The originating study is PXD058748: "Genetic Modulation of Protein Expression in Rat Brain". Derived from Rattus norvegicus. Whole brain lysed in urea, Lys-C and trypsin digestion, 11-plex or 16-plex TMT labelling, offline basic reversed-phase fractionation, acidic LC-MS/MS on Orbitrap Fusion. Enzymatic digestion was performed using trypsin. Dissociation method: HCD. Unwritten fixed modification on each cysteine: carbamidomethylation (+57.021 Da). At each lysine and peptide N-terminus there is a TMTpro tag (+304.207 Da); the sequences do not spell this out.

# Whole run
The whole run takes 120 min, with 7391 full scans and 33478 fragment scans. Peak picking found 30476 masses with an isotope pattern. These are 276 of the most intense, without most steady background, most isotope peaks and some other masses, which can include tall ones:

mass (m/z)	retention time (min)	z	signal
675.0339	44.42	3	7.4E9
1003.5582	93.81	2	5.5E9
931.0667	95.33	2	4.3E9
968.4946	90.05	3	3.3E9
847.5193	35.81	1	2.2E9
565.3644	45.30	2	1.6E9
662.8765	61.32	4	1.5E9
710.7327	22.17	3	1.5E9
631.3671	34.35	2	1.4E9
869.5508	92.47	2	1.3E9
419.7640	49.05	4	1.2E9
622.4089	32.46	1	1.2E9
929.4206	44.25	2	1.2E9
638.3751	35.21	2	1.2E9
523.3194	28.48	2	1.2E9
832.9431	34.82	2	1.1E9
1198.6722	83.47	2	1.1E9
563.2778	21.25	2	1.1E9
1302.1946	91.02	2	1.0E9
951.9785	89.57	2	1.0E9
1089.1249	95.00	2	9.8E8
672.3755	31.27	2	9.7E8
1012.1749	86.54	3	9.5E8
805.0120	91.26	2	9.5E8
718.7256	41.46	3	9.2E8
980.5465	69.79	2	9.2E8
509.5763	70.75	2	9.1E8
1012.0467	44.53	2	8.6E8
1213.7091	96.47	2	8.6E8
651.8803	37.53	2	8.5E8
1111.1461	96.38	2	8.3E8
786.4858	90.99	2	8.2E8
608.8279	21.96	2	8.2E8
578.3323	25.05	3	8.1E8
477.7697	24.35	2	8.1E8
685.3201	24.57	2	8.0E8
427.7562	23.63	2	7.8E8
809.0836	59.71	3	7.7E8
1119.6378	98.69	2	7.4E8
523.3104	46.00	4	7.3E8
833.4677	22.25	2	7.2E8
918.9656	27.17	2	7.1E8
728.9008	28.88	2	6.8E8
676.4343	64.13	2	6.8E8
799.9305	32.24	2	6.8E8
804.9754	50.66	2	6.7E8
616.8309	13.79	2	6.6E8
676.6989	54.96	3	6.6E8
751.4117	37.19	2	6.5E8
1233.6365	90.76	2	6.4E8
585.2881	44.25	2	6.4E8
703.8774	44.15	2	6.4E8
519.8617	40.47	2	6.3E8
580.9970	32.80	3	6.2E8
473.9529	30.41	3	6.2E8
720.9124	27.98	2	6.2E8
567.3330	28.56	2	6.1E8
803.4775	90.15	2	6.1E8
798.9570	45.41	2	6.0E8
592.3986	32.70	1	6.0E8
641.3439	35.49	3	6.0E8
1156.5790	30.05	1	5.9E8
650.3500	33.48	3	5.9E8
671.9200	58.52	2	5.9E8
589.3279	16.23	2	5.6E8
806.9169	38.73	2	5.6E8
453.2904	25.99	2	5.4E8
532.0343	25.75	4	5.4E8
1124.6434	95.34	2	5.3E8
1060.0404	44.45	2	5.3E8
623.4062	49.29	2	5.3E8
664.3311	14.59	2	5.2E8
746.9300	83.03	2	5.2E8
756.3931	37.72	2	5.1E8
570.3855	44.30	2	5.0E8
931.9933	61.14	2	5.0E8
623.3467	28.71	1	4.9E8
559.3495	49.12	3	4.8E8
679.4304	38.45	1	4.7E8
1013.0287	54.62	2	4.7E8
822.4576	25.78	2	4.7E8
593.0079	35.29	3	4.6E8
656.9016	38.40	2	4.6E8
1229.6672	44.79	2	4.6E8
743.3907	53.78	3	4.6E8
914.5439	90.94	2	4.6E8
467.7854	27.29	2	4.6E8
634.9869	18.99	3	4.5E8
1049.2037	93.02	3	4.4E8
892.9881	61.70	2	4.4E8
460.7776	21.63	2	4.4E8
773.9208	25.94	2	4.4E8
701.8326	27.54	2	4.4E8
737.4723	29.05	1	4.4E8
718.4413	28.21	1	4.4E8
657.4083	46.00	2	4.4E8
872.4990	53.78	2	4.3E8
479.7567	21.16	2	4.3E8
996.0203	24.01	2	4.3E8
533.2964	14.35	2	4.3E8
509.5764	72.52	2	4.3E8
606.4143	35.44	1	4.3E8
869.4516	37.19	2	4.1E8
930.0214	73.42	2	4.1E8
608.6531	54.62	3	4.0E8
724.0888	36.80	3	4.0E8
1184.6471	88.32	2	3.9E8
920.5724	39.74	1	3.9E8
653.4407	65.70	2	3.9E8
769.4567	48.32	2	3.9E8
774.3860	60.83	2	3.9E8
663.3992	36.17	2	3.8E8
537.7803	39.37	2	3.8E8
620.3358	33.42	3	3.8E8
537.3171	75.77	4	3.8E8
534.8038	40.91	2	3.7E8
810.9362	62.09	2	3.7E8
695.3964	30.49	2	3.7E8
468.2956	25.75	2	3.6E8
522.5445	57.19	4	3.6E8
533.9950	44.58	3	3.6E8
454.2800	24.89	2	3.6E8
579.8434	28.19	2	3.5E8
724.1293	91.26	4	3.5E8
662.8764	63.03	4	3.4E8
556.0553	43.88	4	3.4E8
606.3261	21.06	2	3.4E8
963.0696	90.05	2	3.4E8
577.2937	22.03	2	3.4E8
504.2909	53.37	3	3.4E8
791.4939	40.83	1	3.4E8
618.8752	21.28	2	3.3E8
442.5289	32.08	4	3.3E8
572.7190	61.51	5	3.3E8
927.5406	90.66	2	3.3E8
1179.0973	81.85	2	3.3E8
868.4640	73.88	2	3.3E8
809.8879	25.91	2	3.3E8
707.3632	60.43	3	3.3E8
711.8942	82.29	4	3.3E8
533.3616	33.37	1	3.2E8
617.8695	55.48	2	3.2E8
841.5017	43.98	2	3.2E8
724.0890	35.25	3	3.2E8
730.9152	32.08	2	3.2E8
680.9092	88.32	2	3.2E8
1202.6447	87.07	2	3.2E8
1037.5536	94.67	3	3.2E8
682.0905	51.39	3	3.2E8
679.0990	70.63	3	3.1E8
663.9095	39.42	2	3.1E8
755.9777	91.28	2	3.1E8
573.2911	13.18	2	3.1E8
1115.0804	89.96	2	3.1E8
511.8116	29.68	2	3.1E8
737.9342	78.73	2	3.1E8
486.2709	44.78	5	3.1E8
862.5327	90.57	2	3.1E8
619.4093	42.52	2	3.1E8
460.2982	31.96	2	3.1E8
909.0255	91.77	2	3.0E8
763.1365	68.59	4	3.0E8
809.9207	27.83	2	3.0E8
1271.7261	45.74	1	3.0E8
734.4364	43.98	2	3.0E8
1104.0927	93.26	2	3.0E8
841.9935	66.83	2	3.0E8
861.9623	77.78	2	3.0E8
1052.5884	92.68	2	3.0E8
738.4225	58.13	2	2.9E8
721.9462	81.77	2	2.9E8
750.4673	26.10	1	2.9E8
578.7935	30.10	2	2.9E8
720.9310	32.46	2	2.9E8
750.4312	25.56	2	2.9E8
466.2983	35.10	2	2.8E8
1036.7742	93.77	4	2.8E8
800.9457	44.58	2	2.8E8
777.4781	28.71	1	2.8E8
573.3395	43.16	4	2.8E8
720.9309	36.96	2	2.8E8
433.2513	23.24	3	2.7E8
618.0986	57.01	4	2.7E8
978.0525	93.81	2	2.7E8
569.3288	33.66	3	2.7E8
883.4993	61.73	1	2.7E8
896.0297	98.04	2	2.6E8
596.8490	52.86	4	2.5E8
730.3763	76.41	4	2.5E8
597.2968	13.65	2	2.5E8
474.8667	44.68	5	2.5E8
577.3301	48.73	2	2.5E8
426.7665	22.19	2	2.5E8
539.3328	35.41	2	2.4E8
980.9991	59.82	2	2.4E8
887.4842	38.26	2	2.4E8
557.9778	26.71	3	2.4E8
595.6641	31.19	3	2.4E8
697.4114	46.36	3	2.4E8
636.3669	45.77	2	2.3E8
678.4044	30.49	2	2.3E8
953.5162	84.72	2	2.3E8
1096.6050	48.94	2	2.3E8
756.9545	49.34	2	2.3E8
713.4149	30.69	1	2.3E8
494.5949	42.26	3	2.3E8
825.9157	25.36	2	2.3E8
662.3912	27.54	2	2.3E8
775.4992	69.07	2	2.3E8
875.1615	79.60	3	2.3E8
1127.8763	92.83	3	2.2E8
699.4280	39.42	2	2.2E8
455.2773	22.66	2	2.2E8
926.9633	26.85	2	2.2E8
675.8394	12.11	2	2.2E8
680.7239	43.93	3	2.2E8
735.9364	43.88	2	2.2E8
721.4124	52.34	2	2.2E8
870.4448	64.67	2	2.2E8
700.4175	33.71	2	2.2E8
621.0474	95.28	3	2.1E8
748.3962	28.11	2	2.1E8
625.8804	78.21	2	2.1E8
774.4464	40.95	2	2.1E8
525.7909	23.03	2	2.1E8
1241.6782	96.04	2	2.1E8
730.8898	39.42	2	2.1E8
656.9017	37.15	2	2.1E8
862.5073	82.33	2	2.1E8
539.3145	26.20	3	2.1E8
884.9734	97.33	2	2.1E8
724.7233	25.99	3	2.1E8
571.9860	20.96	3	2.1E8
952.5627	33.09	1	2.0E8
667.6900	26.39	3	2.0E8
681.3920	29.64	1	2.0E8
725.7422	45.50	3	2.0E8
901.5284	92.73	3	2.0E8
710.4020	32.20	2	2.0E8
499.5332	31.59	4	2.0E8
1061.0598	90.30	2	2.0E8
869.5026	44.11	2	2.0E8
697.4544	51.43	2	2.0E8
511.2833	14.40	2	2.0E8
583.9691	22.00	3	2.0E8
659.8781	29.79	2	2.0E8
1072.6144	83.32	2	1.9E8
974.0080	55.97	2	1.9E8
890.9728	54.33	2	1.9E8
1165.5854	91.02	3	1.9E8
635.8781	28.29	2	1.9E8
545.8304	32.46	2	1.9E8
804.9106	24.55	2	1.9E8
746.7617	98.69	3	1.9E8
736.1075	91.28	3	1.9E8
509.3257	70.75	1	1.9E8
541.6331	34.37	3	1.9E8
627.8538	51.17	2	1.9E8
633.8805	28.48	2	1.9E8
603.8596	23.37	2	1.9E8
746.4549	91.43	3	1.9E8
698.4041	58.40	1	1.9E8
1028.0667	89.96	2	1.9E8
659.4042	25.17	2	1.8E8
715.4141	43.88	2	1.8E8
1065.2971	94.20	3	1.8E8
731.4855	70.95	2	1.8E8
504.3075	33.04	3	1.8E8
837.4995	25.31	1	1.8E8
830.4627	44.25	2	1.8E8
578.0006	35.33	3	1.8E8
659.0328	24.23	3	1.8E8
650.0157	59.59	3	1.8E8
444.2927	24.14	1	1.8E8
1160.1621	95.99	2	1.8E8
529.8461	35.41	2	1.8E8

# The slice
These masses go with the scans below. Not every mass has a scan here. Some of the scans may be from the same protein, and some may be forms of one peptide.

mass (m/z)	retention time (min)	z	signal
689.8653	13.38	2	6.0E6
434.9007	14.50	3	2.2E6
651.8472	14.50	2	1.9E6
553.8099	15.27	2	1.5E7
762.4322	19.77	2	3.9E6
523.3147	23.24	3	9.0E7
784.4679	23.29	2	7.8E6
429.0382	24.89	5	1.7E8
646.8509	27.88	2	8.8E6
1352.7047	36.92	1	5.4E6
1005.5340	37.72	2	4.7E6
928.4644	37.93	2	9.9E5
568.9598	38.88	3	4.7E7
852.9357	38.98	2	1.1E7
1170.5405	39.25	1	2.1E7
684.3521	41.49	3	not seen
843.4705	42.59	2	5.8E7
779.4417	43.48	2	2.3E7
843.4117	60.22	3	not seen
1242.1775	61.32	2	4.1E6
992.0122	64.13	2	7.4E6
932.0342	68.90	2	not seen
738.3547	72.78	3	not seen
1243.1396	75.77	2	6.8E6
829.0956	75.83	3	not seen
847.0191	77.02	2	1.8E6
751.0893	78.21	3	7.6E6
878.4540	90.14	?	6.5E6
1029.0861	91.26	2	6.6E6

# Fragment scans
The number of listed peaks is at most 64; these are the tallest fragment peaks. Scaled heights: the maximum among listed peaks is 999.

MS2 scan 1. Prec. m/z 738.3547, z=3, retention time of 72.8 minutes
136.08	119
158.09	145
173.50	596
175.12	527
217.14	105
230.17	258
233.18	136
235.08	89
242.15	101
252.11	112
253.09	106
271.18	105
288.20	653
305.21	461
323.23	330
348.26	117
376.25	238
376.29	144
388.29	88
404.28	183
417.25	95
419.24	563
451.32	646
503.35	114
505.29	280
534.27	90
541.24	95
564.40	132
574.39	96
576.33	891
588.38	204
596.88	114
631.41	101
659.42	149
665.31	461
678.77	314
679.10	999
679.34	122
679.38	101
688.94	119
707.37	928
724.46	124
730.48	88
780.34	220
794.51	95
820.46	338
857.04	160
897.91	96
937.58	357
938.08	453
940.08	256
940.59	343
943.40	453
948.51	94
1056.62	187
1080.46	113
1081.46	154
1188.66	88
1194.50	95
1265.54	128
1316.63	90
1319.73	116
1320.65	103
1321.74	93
Explained peaks:
mz,ion
136.08,imm(Y)
158.09,y1-NH3
175.12,y1
242.15,internal LQ
252.11,internal NH
271.18,y2-NH3
288.20,y2
305.21,intact tag
348.26,a1
376.25,b1
419.24,y3
505.29,b2
534.27,y4
576.33,b3
665.31,y5
679.38,a4
707.37,b4
780.34,y6
820.46,b5
897.91,b13^2
943.40,y7
948.51,b6
1080.46,y8
1194.50,y9
1265.54,y10
Rank 1: AEAMLQANHYDMDMIR, confident

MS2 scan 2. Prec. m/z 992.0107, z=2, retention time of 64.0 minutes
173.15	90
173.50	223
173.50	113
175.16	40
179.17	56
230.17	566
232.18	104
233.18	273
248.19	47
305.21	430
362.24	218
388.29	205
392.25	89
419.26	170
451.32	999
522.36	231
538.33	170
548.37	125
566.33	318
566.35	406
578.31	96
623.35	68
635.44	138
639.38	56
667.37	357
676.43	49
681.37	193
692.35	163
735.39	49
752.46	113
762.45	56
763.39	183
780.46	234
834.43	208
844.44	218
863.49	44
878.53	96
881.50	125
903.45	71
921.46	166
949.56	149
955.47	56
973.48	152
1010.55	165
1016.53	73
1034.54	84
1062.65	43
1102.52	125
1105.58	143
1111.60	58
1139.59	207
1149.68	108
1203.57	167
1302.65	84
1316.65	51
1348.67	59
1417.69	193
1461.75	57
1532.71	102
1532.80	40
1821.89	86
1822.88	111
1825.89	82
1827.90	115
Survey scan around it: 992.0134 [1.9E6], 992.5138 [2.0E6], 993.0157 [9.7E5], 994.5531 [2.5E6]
Explained peaks:
mz,ion
305.21,intact tag
362.24,b1
419.26,b2
451.32,y1
538.33,a3
566.33,b3
566.35,y2
639.38,a4
667.37,b4
681.37,y3
752.46,a5
762.45,b5-H2O
780.46,b5
844.44,y4
863.49,b6-H2O
881.50,b6
955.47,y5-H2O
973.48,y5
1010.55,b7
1102.52,y6
1111.60,a8
1139.59,b8
1203.57,y7
1302.65,b9
1316.65,y8
1417.69,b10
1532.71,b11
Rank 1: GGFTLTEEYDDK, confident

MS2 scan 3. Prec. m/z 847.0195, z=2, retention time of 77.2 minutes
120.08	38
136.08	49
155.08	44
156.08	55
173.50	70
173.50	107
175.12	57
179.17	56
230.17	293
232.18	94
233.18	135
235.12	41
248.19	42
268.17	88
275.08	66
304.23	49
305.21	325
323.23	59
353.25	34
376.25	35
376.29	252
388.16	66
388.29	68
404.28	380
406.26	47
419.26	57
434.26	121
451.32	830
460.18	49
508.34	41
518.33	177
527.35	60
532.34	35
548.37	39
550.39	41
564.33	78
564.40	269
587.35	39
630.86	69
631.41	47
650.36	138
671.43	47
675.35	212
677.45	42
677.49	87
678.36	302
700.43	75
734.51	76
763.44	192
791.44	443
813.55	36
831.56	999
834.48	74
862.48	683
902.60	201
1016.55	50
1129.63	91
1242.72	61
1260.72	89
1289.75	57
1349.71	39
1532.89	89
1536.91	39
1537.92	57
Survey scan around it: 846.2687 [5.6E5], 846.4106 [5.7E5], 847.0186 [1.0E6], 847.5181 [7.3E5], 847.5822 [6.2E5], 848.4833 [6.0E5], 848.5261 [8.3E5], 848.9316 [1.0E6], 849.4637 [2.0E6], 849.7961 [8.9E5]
Explained peaks:
mz,ion
155.08,internal PG
268.17,internal PGL
275.08,internal NC
305.21,intact tag
376.29,a1
388.16,internal NCL
404.28,b1
451.32,y1
508.34,y7^2
518.33,b2
564.40,y2
650.36,a3
677.49,y3
678.36,b3
734.51,y4
763.44,a4
791.44,b4
831.56,y5
834.48,a5
862.48,b5
902.60,y6
1016.55,b7
1129.63,b8
1242.72,b9
1289.75,y9
Rank 1: VNCLAPGLIK, tentative; else VNCLAPGIIK, tentative

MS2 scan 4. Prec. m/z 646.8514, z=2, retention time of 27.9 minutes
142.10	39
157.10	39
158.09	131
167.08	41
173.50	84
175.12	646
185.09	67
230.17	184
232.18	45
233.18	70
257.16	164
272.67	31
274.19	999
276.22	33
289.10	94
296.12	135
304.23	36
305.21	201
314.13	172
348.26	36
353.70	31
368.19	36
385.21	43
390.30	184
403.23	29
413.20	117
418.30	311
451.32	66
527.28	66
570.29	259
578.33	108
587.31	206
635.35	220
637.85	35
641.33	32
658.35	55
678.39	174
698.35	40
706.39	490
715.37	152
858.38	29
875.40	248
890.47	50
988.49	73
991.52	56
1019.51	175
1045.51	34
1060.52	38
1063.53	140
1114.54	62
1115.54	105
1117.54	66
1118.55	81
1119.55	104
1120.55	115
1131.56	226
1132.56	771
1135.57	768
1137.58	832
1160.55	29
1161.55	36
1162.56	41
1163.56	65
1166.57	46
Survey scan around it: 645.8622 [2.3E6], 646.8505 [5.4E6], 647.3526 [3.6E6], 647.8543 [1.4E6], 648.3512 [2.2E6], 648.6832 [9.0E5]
Explained peaks:
mz,ion
157.10,internal PS-CO
158.09,y1-NH3
167.08,internal PS-H2O
175.12,y1
185.09,internal PS
257.16,y2-NH3
274.19,y2
289.10,internal CGA
296.12,internal PSE-H2O
305.21,intact tag
314.13,internal PSE
390.30,a1
403.23,y3
413.20,internal PSEV
418.30,b1
570.29,y5-NH3
578.33,b2
587.31,y5
635.35,b3
637.85,prec-H2O^2
641.33,y6-NH3
658.35,y6
678.39,a4
698.35,y7-NH3
706.39,b4
715.37,y7
858.38,y8-NH3
875.40,y8
890.47,b6
991.52,a7
1019.51,b7
Rank 1: LCGAPSEVR, confident

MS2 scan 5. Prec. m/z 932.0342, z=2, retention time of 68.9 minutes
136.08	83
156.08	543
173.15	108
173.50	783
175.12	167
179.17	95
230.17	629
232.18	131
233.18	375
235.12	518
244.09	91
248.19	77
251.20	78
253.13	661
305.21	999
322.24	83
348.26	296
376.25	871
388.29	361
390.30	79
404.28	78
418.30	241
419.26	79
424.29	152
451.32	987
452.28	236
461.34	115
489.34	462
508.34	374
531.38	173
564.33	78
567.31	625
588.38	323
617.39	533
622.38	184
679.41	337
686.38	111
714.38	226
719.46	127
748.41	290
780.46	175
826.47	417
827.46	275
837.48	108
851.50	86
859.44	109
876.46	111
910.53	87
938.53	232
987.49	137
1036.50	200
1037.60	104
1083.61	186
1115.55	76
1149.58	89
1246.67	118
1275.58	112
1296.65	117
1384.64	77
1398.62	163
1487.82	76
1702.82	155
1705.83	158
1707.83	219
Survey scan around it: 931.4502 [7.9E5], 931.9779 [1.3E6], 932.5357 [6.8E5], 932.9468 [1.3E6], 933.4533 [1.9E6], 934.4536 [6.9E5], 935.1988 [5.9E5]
Explained peaks:
mz,ion
136.08,imm(Y)
305.21,intact tag
348.26,a1
376.25,b1
451.32,y1
461.34,a2
489.34,b2
508.34,y2
617.39,b3
622.38,y3
679.41,y4
780.46,b4
826.47,y5
837.48,b5
910.53,a6
938.53,b6
1037.60,b7
1083.61,y8
1246.67,y9
1487.82,y11
Rank 1: ALQYGTVFGNGK, confident

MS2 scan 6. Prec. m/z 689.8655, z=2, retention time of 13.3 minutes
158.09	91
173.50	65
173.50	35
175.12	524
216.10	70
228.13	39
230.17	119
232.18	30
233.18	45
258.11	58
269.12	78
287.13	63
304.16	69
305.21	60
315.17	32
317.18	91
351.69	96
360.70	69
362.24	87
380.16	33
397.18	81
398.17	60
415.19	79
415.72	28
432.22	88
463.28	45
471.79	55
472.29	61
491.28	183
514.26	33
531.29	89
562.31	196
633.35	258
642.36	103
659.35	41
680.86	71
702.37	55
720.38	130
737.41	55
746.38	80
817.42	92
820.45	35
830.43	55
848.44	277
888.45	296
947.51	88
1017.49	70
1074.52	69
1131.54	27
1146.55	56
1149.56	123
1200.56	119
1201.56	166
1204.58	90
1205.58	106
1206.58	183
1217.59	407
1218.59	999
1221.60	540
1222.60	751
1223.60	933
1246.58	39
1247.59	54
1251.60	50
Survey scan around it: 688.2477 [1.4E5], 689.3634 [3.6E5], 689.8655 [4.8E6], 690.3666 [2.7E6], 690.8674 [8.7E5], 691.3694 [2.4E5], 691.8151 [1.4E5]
Explained peaks:
mz,ion
158.09,y1-NH3
175.12,y1
287.13,y2-NH3
304.16,y2
305.21,intact tag
315.17,internal SQV
362.24,b1
415.19,y3-NH3
432.22,y3
463.28,a2
491.28,b2
514.26,y4-NH3
531.29,y4
562.31,b3
633.35,b4
659.35,y5
680.86,prec-H2O^2
702.37,b5-H2O
720.38,b5
746.38,y6
817.42,y7
820.45,a6
830.43,b6-H2O
848.44,b6
888.45,y8
947.51,b7
1017.49,y9
Rank 1: GEAASQVQER, confident

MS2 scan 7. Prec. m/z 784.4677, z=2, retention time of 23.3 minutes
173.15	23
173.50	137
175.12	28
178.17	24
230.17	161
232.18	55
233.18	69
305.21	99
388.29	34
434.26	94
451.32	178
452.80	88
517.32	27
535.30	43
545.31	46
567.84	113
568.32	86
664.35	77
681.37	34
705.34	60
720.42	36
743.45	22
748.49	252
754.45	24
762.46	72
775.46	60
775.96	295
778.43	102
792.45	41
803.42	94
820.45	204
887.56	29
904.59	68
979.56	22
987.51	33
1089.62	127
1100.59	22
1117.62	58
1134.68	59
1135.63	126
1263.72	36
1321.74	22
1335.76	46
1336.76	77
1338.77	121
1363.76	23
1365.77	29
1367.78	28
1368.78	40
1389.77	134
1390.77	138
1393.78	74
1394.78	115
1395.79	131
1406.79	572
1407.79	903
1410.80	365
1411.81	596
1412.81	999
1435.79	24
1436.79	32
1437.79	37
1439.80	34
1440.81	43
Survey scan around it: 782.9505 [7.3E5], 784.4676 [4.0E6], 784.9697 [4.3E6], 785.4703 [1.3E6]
Explained peaks:
mz,ion
305.21,intact tag
434.26,b1
451.32,y1
452.80,y5^2
517.32,y6^2
535.30,b2
567.84,y7^2
664.35,b3
748.49,y4
775.46,prec-H2O^2
775.96,prec-NH3^2
792.45,a4
803.42,b4-NH3
820.45,b4
887.56,y5-NH3
904.59,y5
987.51,b6-NH3
1089.62,a7
1100.59,b7-NH3
1117.62,b7
1134.68,y7
Rank 1: ETERPSIK, fairly confident

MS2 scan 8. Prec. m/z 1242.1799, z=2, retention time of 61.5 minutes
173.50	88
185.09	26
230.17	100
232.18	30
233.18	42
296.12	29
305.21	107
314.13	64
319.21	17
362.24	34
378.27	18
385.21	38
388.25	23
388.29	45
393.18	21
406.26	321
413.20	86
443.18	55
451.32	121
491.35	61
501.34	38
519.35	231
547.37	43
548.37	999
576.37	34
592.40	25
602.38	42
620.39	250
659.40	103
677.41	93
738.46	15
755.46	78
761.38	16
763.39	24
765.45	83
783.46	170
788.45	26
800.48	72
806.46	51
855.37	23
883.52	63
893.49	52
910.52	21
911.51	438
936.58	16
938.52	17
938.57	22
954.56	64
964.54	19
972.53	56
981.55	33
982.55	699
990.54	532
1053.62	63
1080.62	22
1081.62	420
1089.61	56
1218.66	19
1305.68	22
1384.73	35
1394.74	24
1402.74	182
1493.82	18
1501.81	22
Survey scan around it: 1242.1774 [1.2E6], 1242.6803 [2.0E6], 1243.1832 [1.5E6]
Explained peaks:
mz,ion
185.09,internal PS
296.12,internal PSE-H2O
305.21,intact tag
314.13,internal PSE
378.27,a1
393.18,internal TYQ
406.26,b1
413.20,internal VPSE
443.18,internal PSEE
451.32,y1
491.35,a2
501.34,b2-H2O
519.35,b2
548.37,y2
592.40,a3
602.38,b3-H2O
620.39,b3
659.40,y3-H2O
677.41,y3
755.46,a4
765.45,b4-H2O
783.46,b4
788.45,y4-H2O
806.46,y4
883.52,a5
893.49,y5
911.51,b5
954.56,a6
964.54,b6-H2O
972.53,y6-H2O
982.55,b6
990.54,y6
1053.62,a7
1081.62,b7
1089.61,y7
1218.66,y8
1305.68,y9
1384.73,y10-H2O
1394.74,b10
1402.74,y10
1493.82,b11
1501.81,y11
Rank 1: TITYQAVPSEVPSEEPK, confident

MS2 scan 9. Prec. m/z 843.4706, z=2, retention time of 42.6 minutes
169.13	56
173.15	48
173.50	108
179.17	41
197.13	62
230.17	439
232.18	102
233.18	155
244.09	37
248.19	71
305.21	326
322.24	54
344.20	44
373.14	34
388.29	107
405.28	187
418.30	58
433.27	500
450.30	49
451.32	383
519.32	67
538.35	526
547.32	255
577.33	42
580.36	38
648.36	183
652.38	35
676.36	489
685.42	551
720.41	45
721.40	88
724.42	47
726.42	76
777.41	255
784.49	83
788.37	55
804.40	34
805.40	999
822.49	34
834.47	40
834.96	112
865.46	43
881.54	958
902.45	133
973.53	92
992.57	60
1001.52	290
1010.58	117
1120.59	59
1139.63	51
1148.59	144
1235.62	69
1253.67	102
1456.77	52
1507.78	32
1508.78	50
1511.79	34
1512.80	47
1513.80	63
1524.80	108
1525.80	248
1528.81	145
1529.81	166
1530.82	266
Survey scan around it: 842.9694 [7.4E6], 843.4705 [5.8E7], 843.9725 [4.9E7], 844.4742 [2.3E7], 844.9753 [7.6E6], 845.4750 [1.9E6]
Explained peaks:
mz,ion
169.13,internal PV-CO
197.13,internal PV
244.09,internal NE
305.21,intact tag
344.20,internal PVF
373.14,internal NEE
405.28,a1
433.27,b1
451.32,y1
519.32,a2
538.35,y2
547.32,b2
648.36,a3
676.36,b3
685.42,y3
777.41,a4
784.49,y4
788.37,b4-NH3
805.40,b4
834.47,prec-H2O^2
834.96,prec-NH3^2
881.54,y5
902.45,b5
973.53,a6
992.57,y6-H2O
1001.52,b6
1010.58,y6
1120.59,a7
1139.63,y7
1148.59,b7
1235.62,b8
1253.67,y8
Rank 1: QNEEPVFSK, confident

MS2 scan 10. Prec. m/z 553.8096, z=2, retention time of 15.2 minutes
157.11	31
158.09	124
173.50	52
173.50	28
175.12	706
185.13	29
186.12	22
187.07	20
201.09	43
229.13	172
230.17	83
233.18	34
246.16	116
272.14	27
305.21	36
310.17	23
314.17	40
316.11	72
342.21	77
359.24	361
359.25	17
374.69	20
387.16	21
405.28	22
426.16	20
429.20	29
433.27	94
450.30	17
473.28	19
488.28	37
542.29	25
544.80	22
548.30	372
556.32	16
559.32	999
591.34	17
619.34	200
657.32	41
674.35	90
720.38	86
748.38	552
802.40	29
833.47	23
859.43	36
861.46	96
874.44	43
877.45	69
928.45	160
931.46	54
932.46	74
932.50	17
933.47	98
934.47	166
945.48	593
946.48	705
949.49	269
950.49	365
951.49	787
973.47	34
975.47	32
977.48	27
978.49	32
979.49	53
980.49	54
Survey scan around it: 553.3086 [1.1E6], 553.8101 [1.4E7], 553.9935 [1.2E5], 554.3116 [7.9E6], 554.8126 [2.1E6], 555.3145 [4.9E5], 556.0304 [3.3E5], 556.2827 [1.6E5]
Explained peaks:
mz,ion
157.11,y1-H2O
158.09,y1-NH3
175.12,y1
185.13,internal LA
187.07,internal DA
201.09,internal AE
229.13,y2-NH3
246.16,y2
305.21,intact tag
314.17,internal AEL
316.11,internal DAE
342.21,y3-NH3
359.24,y3
405.28,a2
429.20,internal DAEL
433.27,b2
488.28,y4
542.29,y5-NH3
544.80,prec-H2O^2
548.30,b3
559.32,y5
591.34,a4
619.34,b4
657.32,y6-NH3
674.35,y6
720.38,a5
748.38,b5
833.47,a6
861.46,b6
932.50,b7
Rank 1: AGDAELAR, fairly confident

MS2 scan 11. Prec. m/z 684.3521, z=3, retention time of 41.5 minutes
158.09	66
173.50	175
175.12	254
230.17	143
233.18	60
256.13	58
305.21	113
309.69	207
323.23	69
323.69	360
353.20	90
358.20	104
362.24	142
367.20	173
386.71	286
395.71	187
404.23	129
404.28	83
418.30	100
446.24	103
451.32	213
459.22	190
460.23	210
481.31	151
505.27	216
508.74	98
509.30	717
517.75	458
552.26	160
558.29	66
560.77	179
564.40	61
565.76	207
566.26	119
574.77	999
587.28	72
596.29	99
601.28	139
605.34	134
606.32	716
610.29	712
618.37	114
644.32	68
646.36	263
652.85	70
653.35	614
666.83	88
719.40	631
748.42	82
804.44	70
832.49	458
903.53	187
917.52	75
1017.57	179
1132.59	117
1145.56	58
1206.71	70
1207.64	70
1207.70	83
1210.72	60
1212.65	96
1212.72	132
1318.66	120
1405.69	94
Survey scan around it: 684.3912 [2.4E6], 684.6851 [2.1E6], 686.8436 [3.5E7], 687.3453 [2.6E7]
Explained peaks:
mz,ion
158.09,y1-NH3
175.12,y1
305.21,intact tag
323.69,b3^2
358.20,b4-H2O^2
362.24,b1
367.20,b4^2
386.71,b5-H2O^2
395.71,b5^2
404.23,y4
460.23,b6^2
481.31,a2
505.27,y5
508.74,b7-H2O^2
509.30,b2
517.75,b7^2
558.29,y11-NH3^2
565.76,b8-H2O^2
566.26,b8-NH3^2
574.77,b8^2
601.28,b9-H2O^2
606.32,y6
610.29,b9^2
618.37,a3
646.36,b3
666.83,b10^2
719.40,y7
832.49,y8
903.53,y9
1017.57,y10
1132.59,y11
1318.66,y13
1405.69,y14
Rank 1: GFHSGEDNALITTAASR, confident

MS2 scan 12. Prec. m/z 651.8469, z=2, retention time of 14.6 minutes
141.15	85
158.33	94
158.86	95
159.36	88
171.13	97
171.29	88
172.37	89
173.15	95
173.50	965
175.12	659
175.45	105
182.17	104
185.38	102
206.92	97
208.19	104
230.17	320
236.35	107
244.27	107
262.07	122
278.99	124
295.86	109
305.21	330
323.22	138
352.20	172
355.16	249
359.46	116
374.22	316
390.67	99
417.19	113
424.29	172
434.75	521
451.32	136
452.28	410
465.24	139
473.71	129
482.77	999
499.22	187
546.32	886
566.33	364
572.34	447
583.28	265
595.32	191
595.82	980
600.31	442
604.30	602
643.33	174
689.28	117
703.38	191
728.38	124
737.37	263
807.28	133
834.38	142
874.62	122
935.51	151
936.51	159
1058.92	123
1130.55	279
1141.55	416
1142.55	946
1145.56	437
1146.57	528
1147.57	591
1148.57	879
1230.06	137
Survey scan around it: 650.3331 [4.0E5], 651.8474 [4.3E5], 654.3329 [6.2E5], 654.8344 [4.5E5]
Explained peaks:
mz,ion
175.12,y1
305.21,intact tag
374.22,y3
424.29,a1
452.28,b1
465.24,b5^2
566.33,b2
583.28,y5-NH3
600.31,y5
643.33,prec-NH3^2
703.38,b3
737.37,y6
834.38,y7-NH3
Rank 1: FNHPEQAR, fairly confident

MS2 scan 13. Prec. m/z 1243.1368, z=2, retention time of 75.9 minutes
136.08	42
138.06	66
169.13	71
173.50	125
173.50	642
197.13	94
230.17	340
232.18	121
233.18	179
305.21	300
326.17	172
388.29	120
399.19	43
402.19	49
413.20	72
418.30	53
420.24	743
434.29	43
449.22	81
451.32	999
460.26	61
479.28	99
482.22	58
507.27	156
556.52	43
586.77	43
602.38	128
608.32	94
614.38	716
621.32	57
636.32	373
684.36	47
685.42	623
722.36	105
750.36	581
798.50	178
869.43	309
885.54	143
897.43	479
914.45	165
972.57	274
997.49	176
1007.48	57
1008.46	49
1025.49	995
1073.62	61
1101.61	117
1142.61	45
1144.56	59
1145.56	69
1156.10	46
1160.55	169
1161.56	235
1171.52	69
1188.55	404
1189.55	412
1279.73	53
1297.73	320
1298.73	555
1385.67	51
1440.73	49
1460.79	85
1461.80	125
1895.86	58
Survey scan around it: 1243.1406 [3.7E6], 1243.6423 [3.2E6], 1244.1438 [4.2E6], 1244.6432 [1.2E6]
Explained peaks:
mz,ion
136.08,imm(Y)
169.13,internal PV-CO
197.13,internal PV
305.21,intact tag
326.17,internal PVE
413.20,internal PVES
420.24,b1
434.29,y1-NH3
451.32,y1
479.28,a2
507.27,b2
608.32,a3
614.38,y2
636.32,b3
685.42,y3
722.36,a4
750.36,b4
798.50,y4
869.43,a5
885.54,y5
897.43,b5
972.57,y6
997.49,a6
1007.48,b6-H2O
1008.46,b6-NH3
1025.49,b6
1101.61,y7
1160.55,a7
1161.56,a7 M+1
1171.52,b7-NH3
1188.55,b7
1189.55,b7 M+1
1279.73,y9-H2O
1297.73,y9
1460.79,y10
1461.80,y10 M+1
Rank 1: DSENFQYPVESSLAYK, confident

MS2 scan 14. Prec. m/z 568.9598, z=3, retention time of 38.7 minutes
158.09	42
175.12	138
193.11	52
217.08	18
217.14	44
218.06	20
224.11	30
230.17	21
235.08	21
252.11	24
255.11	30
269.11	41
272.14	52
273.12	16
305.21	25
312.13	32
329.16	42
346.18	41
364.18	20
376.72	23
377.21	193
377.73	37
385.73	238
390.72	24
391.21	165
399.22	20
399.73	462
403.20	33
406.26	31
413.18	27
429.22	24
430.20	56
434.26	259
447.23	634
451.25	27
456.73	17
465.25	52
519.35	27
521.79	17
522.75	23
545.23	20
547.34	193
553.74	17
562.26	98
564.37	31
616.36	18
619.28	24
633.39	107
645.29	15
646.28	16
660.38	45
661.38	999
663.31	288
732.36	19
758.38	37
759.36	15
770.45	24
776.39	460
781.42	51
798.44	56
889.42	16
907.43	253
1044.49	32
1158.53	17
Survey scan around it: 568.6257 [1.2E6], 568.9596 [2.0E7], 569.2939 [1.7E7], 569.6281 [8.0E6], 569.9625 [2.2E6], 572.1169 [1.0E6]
Explained peaks:
mz,ion
158.09,y1-NH3
175.12,y1
217.08,internal TD
224.11,internal NH-CO
252.11,internal NH
269.11,internal HM
272.14,y2-NH3
273.12,y5-NH3^2
305.21,intact tag
329.16,y3-NH3
346.18,y3
390.72,b4-H2O^2
391.21,b4-NH3^2
399.73,b4^2
406.26,a1
429.22,y4-H2O
430.20,y4-NH3
434.26,b1
447.23,y4
456.73,b5-NH3^2
465.25,b5^2
519.35,a2
521.79,b6^2
522.75,y9^2
545.23,y5-NH3
547.34,b2
562.26,y5
633.39,a3
645.29,y6-H2O
646.28,y6-NH3
661.38,b3
663.31,y6
758.38,y7-H2O
759.36,y7-NH3
770.45,a4
776.39,y7
781.42,b4-NH3
798.44,b4
889.42,y8-H2O
907.43,y8
1044.49,y9
1158.53,y10
Rank 1: ELNHMLTDTGNR, confident

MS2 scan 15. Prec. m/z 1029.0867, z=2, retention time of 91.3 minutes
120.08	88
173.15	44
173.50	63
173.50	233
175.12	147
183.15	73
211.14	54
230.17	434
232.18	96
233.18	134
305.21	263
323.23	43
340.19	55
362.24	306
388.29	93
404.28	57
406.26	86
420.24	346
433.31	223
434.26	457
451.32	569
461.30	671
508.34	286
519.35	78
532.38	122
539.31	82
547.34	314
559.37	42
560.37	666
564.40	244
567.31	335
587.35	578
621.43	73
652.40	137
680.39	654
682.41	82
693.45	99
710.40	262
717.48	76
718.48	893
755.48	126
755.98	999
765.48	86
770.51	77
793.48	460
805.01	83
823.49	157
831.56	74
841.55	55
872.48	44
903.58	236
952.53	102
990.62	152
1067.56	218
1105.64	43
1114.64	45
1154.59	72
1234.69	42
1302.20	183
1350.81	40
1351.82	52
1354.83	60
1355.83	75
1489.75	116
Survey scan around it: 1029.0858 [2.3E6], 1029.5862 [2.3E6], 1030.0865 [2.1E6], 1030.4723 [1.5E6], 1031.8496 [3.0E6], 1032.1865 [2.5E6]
Explained peaks:
mz,ion
305.21,intact tag
340.19,internal PLE
406.26,a1
433.31,y1-H2O
434.26,b1
451.32,y1
519.35,a2
547.34,b2
564.40,y2
682.41,a3
693.45,y3
710.40,b3
823.49,b4
903.58,y5
952.53,b5
990.62,y6
1067.56,b6
1105.64,y7
1154.59,b7
1234.69,y8
Rank 1: ELYLEDSPLELK, confident

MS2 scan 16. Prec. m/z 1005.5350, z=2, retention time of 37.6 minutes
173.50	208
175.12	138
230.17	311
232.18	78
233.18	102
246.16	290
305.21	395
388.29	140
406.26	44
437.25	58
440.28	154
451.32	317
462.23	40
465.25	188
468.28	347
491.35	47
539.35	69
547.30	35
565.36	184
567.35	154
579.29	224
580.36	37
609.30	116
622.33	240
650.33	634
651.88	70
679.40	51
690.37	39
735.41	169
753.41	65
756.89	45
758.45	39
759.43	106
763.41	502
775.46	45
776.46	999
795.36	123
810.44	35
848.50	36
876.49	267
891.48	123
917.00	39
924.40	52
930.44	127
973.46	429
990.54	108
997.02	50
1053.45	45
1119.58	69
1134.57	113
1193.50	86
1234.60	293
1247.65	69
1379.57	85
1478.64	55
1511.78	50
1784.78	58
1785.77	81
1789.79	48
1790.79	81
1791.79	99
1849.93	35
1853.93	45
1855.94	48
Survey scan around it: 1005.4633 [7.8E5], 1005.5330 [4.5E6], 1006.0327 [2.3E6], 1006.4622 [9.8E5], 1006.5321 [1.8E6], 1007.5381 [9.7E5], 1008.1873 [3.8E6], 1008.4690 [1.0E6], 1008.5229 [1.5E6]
Explained peaks:
mz,ion
305.21,intact tag
437.25,a1
451.32,y1
465.25,b1
565.36,y2
579.29,b2
622.33,a3
650.33,b3
679.40,y3
735.41,a4
758.45,y4-H2O
759.43,y4-NH3
763.41,b4
776.46,y4
848.50,a5
876.49,b5
891.48,y5
990.54,b6
997.02,prec-NH3^2
1119.58,b7
1134.57,y7
1234.60,b8
1247.65,y8
Rank 1: CNAIINEDPNNK, confident

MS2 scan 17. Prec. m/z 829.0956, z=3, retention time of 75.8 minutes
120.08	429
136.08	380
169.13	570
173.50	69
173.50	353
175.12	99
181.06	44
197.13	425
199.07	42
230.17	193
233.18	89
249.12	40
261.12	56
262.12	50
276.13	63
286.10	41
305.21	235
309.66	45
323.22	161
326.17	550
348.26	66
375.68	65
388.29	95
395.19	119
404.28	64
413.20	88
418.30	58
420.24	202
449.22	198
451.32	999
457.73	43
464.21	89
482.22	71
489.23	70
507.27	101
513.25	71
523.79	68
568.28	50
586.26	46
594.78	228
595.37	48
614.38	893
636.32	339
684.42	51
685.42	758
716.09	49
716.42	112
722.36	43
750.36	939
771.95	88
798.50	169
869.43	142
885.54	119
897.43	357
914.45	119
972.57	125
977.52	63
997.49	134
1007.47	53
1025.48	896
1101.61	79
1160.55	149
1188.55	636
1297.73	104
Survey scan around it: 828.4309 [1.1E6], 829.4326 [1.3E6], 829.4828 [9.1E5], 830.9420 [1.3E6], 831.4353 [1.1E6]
The same neutral mass as scan 13, at another charge and at about the same time. Recurring here: scan 13's y1, y2, y3, y4, y5, y6, y7 and y9.
Explained peaks:
mz,ion
120.08,imm(F)
136.08,imm(Y)
169.13,internal PV-CO
197.13,internal PV
261.12,internal YP
262.12,internal NF
276.13,internal FQ
305.21,intact tag
326.17,internal PVE
413.20,internal PVES
420.24,b1
451.32,y1
489.23,internal YPVE
507.27,b2
614.38,y2
636.32,b3
685.42,y3
722.36,a4
750.36,b4
798.50,y4
869.43,a5
885.54,y5
897.43,b5
972.57,y6
997.49,a6
1007.47,b6-H2O
1025.48,b6
1101.61,y7
1160.55,a7
1188.55,b7
1297.73,y9
Rank 1: DSENFQYPVESSLAYK, confident

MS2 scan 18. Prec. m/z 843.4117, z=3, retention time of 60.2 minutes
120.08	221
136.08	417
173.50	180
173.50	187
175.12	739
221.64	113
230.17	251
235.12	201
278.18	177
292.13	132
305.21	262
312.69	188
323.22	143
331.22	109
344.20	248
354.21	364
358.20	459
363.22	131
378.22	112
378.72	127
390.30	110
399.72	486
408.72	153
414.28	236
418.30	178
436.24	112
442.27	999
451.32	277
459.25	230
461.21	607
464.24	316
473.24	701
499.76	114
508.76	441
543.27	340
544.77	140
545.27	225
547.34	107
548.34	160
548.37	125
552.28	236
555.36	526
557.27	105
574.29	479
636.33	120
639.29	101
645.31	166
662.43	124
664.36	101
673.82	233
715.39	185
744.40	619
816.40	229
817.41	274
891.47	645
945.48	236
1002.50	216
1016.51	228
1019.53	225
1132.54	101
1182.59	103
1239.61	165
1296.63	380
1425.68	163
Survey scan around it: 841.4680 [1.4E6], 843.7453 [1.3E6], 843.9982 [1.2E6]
Explained peaks:
mz,ion
120.08,imm(F)
136.08,imm(Y)
175.12,y1
221.64,b1^2
278.18,b2^2
292.13,internal YQ
305.21,intact tag
358.20,b3^2
399.72,b4-H2O^2
408.72,b4^2
414.28,a1
442.27,b1
461.21,y4
464.24,b5-H2O^2
473.24,b5^2
499.76,b6-H2O^2
508.76,b6^2
543.27,b7-H2O^2
552.28,b7^2
555.36,b2
557.27,y5-NH3
574.29,y5
645.31,b9^2
673.82,b10^2
715.39,b3
744.40,y7
891.47,y8
945.48,b5
1002.50,y9-NH3
1016.51,b6
1019.53,y9
1182.59,y10
1239.61,y11
1296.63,y12
1425.68,y13
Rank 1: HLCTEASEGGYQFGIIGNDR, confident

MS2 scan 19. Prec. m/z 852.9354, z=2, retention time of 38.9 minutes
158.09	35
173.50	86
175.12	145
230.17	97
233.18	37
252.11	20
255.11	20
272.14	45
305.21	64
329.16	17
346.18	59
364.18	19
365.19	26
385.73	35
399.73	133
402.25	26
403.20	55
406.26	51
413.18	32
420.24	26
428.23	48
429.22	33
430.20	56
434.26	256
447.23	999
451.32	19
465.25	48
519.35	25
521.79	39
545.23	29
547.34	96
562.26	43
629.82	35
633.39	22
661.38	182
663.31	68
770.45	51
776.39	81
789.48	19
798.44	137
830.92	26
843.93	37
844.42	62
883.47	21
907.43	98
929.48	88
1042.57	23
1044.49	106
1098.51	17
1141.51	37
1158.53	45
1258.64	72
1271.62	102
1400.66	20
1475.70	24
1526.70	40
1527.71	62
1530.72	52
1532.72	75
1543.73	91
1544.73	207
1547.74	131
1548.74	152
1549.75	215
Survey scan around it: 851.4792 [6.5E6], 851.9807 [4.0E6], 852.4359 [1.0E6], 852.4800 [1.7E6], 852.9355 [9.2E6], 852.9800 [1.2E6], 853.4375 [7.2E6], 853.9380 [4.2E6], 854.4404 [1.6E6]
The same neutral mass as scan 14, at another charge and at about the same time. Recurring here: scan 14's y3, y4, y5, y6, y7, y8, y9 and y10.
Explained peaks:
mz,ion
158.09,y1-NH3
175.12,y1
252.11,internal NH
272.14,y2-NH3
305.21,intact tag
329.16,y3-NH3
346.18,y3
365.19,internal LNH
406.26,a1
429.22,y4-H2O
430.20,y4-NH3
434.26,b1
447.23,y4
519.35,a2
521.79,b6^2
545.23,y5-NH3
547.34,b2
562.26,y5
629.82,b8^2
633.39,a3
661.38,b3
663.31,y6
770.45,a4
776.39,y7
798.44,b4
843.93,prec-H2O^2
844.42,prec-NH3^2
907.43,y8
929.48,b5
1042.57,b6
1044.49,y9
1141.51,y10-NH3
1158.53,y10
1258.64,b8
1271.62,y11
Rank 1: ELNHMLTDTGNR, confident

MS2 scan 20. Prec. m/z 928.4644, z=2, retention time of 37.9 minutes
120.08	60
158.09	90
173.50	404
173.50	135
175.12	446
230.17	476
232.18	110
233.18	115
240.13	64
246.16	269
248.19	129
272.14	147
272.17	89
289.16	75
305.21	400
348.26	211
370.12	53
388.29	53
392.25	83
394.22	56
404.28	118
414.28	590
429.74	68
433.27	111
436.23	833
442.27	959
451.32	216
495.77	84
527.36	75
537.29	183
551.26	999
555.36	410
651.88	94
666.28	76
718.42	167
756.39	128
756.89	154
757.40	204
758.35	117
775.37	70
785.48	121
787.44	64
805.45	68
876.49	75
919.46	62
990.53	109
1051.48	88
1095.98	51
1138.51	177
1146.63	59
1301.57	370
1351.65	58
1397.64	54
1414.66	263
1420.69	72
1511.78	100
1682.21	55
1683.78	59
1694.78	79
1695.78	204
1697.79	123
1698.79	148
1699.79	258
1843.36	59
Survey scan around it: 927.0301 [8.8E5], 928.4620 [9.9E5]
Explained peaks:
mz,ion
120.08,imm(F)
158.09,y1-NH3
175.12,y1
272.14,y2-NH3
289.16,y2
305.21,intact tag
414.28,a1
436.23,y3
442.27,b1
495.77,b6^2
527.36,a2
537.29,b7-H2O^2
551.26,y4
555.36,b2
666.28,y5
718.42,b3
787.44,b4-H2O
805.45,b4
876.49,b5
919.46,prec-H2O^2
990.53,b6
1051.48,y9
1138.51,y10
1301.57,y11
1397.64,y12-NH3
1414.66,y12
1420.69,b10
Rank 1: HLYSANTVDDFNR, confident

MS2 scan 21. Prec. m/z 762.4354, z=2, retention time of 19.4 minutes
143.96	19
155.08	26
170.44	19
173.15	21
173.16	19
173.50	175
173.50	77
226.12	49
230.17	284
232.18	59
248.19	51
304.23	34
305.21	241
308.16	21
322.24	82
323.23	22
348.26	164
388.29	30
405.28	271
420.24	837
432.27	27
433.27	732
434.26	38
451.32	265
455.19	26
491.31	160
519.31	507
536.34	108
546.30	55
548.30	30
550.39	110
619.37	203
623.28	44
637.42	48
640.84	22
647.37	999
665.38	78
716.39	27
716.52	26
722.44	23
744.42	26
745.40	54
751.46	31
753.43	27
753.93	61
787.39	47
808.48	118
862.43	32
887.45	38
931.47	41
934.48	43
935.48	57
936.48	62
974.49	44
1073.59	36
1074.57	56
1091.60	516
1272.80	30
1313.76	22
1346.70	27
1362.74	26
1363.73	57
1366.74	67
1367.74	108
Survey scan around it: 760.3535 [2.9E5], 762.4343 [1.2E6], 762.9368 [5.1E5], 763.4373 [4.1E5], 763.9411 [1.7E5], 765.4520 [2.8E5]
Explained peaks:
mz,ion
305.21,intact tag
405.28,a1
433.27,b1
451.32,y1
455.19,internal PGEGN
546.30,y8^2
550.39,y2
637.42,y3
716.39,b4
751.46,y4
753.43,prec-H2O^2
753.93,prec-NH3^2
808.48,y5
887.45,b6
974.49,b7
1073.59,y8-H2O
1074.57,y8-NH3
1091.60,y8
Rank 1: QPGEGNSVK, confident

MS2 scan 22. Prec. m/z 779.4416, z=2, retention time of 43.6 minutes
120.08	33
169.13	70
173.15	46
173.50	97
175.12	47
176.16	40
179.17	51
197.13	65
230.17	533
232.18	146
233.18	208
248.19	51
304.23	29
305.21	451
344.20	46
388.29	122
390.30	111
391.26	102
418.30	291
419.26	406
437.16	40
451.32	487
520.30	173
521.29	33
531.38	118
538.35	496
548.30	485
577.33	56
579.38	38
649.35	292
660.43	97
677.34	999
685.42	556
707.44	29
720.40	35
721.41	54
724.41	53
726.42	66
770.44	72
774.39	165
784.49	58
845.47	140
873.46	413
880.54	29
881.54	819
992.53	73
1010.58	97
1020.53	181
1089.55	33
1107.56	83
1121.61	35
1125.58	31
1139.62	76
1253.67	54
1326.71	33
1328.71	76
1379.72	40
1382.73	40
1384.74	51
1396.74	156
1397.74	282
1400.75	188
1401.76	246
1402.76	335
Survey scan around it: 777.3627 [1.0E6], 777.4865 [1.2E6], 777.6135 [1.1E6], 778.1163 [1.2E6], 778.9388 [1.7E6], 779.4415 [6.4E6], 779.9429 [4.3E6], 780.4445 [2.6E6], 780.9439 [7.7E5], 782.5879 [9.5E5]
Against scan 9, the neutral mass is about 128.06 Da lighter. Shared peaks include that scan's y1, y2, y3, y4, y5, y6 and y7. Moved by the same mass: scan 9's b2 to 419.26 (b1 here), b3 to 548.30 (b2 here), b4 to 677.34 (b3 here), b5 to 774.39 (b4 here), b6 to 873.46 (b5 here).
Explained peaks:
mz,ion
120.08,imm(F)
169.13,internal PV-CO
197.13,internal PV
305.21,intact tag
344.20,internal PVF
391.26,a1
419.26,b1
451.32,y1
520.30,a2
538.35,y2
548.30,b2
649.35,a3
677.34,b3
685.42,y3
770.44,prec-H2O^2
774.39,b4
784.49,y4
845.47,a5
873.46,b5
881.54,y5
992.53,a6
1010.58,y6
1020.53,b6
1089.55,b7-H2O
1107.56,b7
1121.61,y7-H2O
1139.62,y7
Rank 1: NEEPVFSK, confident

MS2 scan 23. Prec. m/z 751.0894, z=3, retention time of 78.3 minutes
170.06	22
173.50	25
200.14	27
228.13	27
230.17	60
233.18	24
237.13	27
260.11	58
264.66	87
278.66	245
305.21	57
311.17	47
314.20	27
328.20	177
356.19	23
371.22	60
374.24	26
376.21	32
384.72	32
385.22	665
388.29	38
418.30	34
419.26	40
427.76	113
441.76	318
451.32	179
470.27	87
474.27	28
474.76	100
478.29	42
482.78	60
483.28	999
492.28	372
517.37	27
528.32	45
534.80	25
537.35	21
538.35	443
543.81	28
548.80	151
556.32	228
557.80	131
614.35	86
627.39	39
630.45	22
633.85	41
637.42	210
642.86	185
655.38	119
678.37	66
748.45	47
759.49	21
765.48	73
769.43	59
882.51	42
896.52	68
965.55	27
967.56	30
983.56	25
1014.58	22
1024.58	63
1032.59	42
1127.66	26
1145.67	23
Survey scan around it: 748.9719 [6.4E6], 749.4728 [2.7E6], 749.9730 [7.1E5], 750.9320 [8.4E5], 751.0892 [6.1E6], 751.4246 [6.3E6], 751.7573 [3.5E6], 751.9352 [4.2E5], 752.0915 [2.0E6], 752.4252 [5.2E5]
Explained peaks:
mz,ion
200.14,internal NL-CO
228.13,internal NL
237.13,internal HV
260.11,internal MQ
278.66,b3^2
305.21,intact tag
328.20,b4^2
374.24,y4-H2O^2
376.21,b5-H2O^2
385.22,b5^2
419.26,b2
441.76,b6^2
451.32,y1
483.28,b7-H2O^2
492.28,b7^2
528.32,a3
538.35,y2
548.80,b8-H2O^2
556.32,b3
557.80,b8^2
614.35,b9^2
627.39,a4
633.85,b10-H2O^2
637.42,y3
642.86,b10^2
655.38,b4
678.37,b11^2
748.45,y4-NH3
765.48,y4
769.43,b5
882.51,b6
896.52,y5
965.55,b7-H2O
967.56,y6
983.56,b7
1024.58,y7
Rank 1: GGHVNLTMLGAMQVSK, confident

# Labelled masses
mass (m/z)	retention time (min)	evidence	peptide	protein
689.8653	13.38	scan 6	GEAASQVQER	Dst
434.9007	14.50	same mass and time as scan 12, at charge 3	FNHPEQAR	Kif1a (or a close relative)
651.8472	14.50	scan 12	FNHPEQAR	Kif1a (or a close relative)
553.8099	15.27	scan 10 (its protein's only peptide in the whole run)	AGDAELAR	Ostm1 (rests on one peptide)
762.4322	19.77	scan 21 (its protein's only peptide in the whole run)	QPGEGNSVK	Akap7 (rests on one peptide)
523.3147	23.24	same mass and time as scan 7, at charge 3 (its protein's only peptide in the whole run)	ETERPSIK	Anln (rests on one peptide)
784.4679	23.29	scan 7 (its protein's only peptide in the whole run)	ETERPSIK	Anln (rests on one peptide)
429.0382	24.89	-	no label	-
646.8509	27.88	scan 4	LCGAPSEVR	Tnks1bp1
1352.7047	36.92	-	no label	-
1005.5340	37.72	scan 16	CNAIINEDPNNK	Kif1a
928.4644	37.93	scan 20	HLYSANTVDDFNR	Dpp6
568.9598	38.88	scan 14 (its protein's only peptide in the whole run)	ELNHMLTDTGNR	S100a16 (rests on one peptide)
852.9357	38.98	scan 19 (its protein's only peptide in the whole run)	ELNHMLTDTGNR	S100a16 (rests on one peptide)
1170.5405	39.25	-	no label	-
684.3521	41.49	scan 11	GFHSGEDNALITTAASR	Dst
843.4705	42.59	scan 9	QNEEPVFSK	Dpp6
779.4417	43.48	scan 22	NEEPVFSK	Dpp6
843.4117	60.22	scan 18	HLCTEASEGGYQFGIIGNDR	Tnks1bp1
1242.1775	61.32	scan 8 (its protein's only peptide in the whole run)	TITYQAVPSEVPSEEPK	Eif2a (rests on one peptide)
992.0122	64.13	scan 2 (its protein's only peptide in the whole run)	GGFTLTEEYDDK	Slc8a1 (rests on one peptide)
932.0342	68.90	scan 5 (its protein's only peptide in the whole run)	ALQYGTVFGNGK	Atp8a1 (rests on one peptide)
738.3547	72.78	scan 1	AEAMLQANHYDMDMIR	Trio
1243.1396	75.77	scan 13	DSENFQYPVESSLAYK	Nqo1
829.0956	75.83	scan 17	DSENFQYPVESSLAYK	Nqo1
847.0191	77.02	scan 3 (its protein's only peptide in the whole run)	VNCLAPGLIK (I or L uncertain)	Dhrs4 (rests on one peptide)
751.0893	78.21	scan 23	GGHVNLTMLGAMQVSK	Oxct1
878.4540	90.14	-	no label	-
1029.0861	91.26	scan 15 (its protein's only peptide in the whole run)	ELYLEDSPLELK	Nup210 (rests on one peptide)

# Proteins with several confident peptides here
- Scans 4 and 18: 2 peptides of Tankyrase 1 binding protein 1 (Tnks1bp1, D3ZF26). These scans cover residues 1099-1118 and 1330-1338 of its 1705 residues.
- Scans 6 and 11: 2 peptides of Dystonin (Dst, A0A8I5ZQD4). These scans cover residues 5845-5854 and 7592-7608 of its 7701 residues.
- Scans 9, 20 and 22: 3 peptides of A-type potassium channel modulatory protein DPP6 (Dpp6, P46101). These scans cover residues 427-435 and 507-519 of its 859 residues.
- Scans 12 and 16: 2 peptides of Kinesin-like protein KIF1A (Kif1a, F1M4A4). These scans cover residues 356-367 and 603-610 of its 1707 residues. 1 of the peptides could also come from a close relative.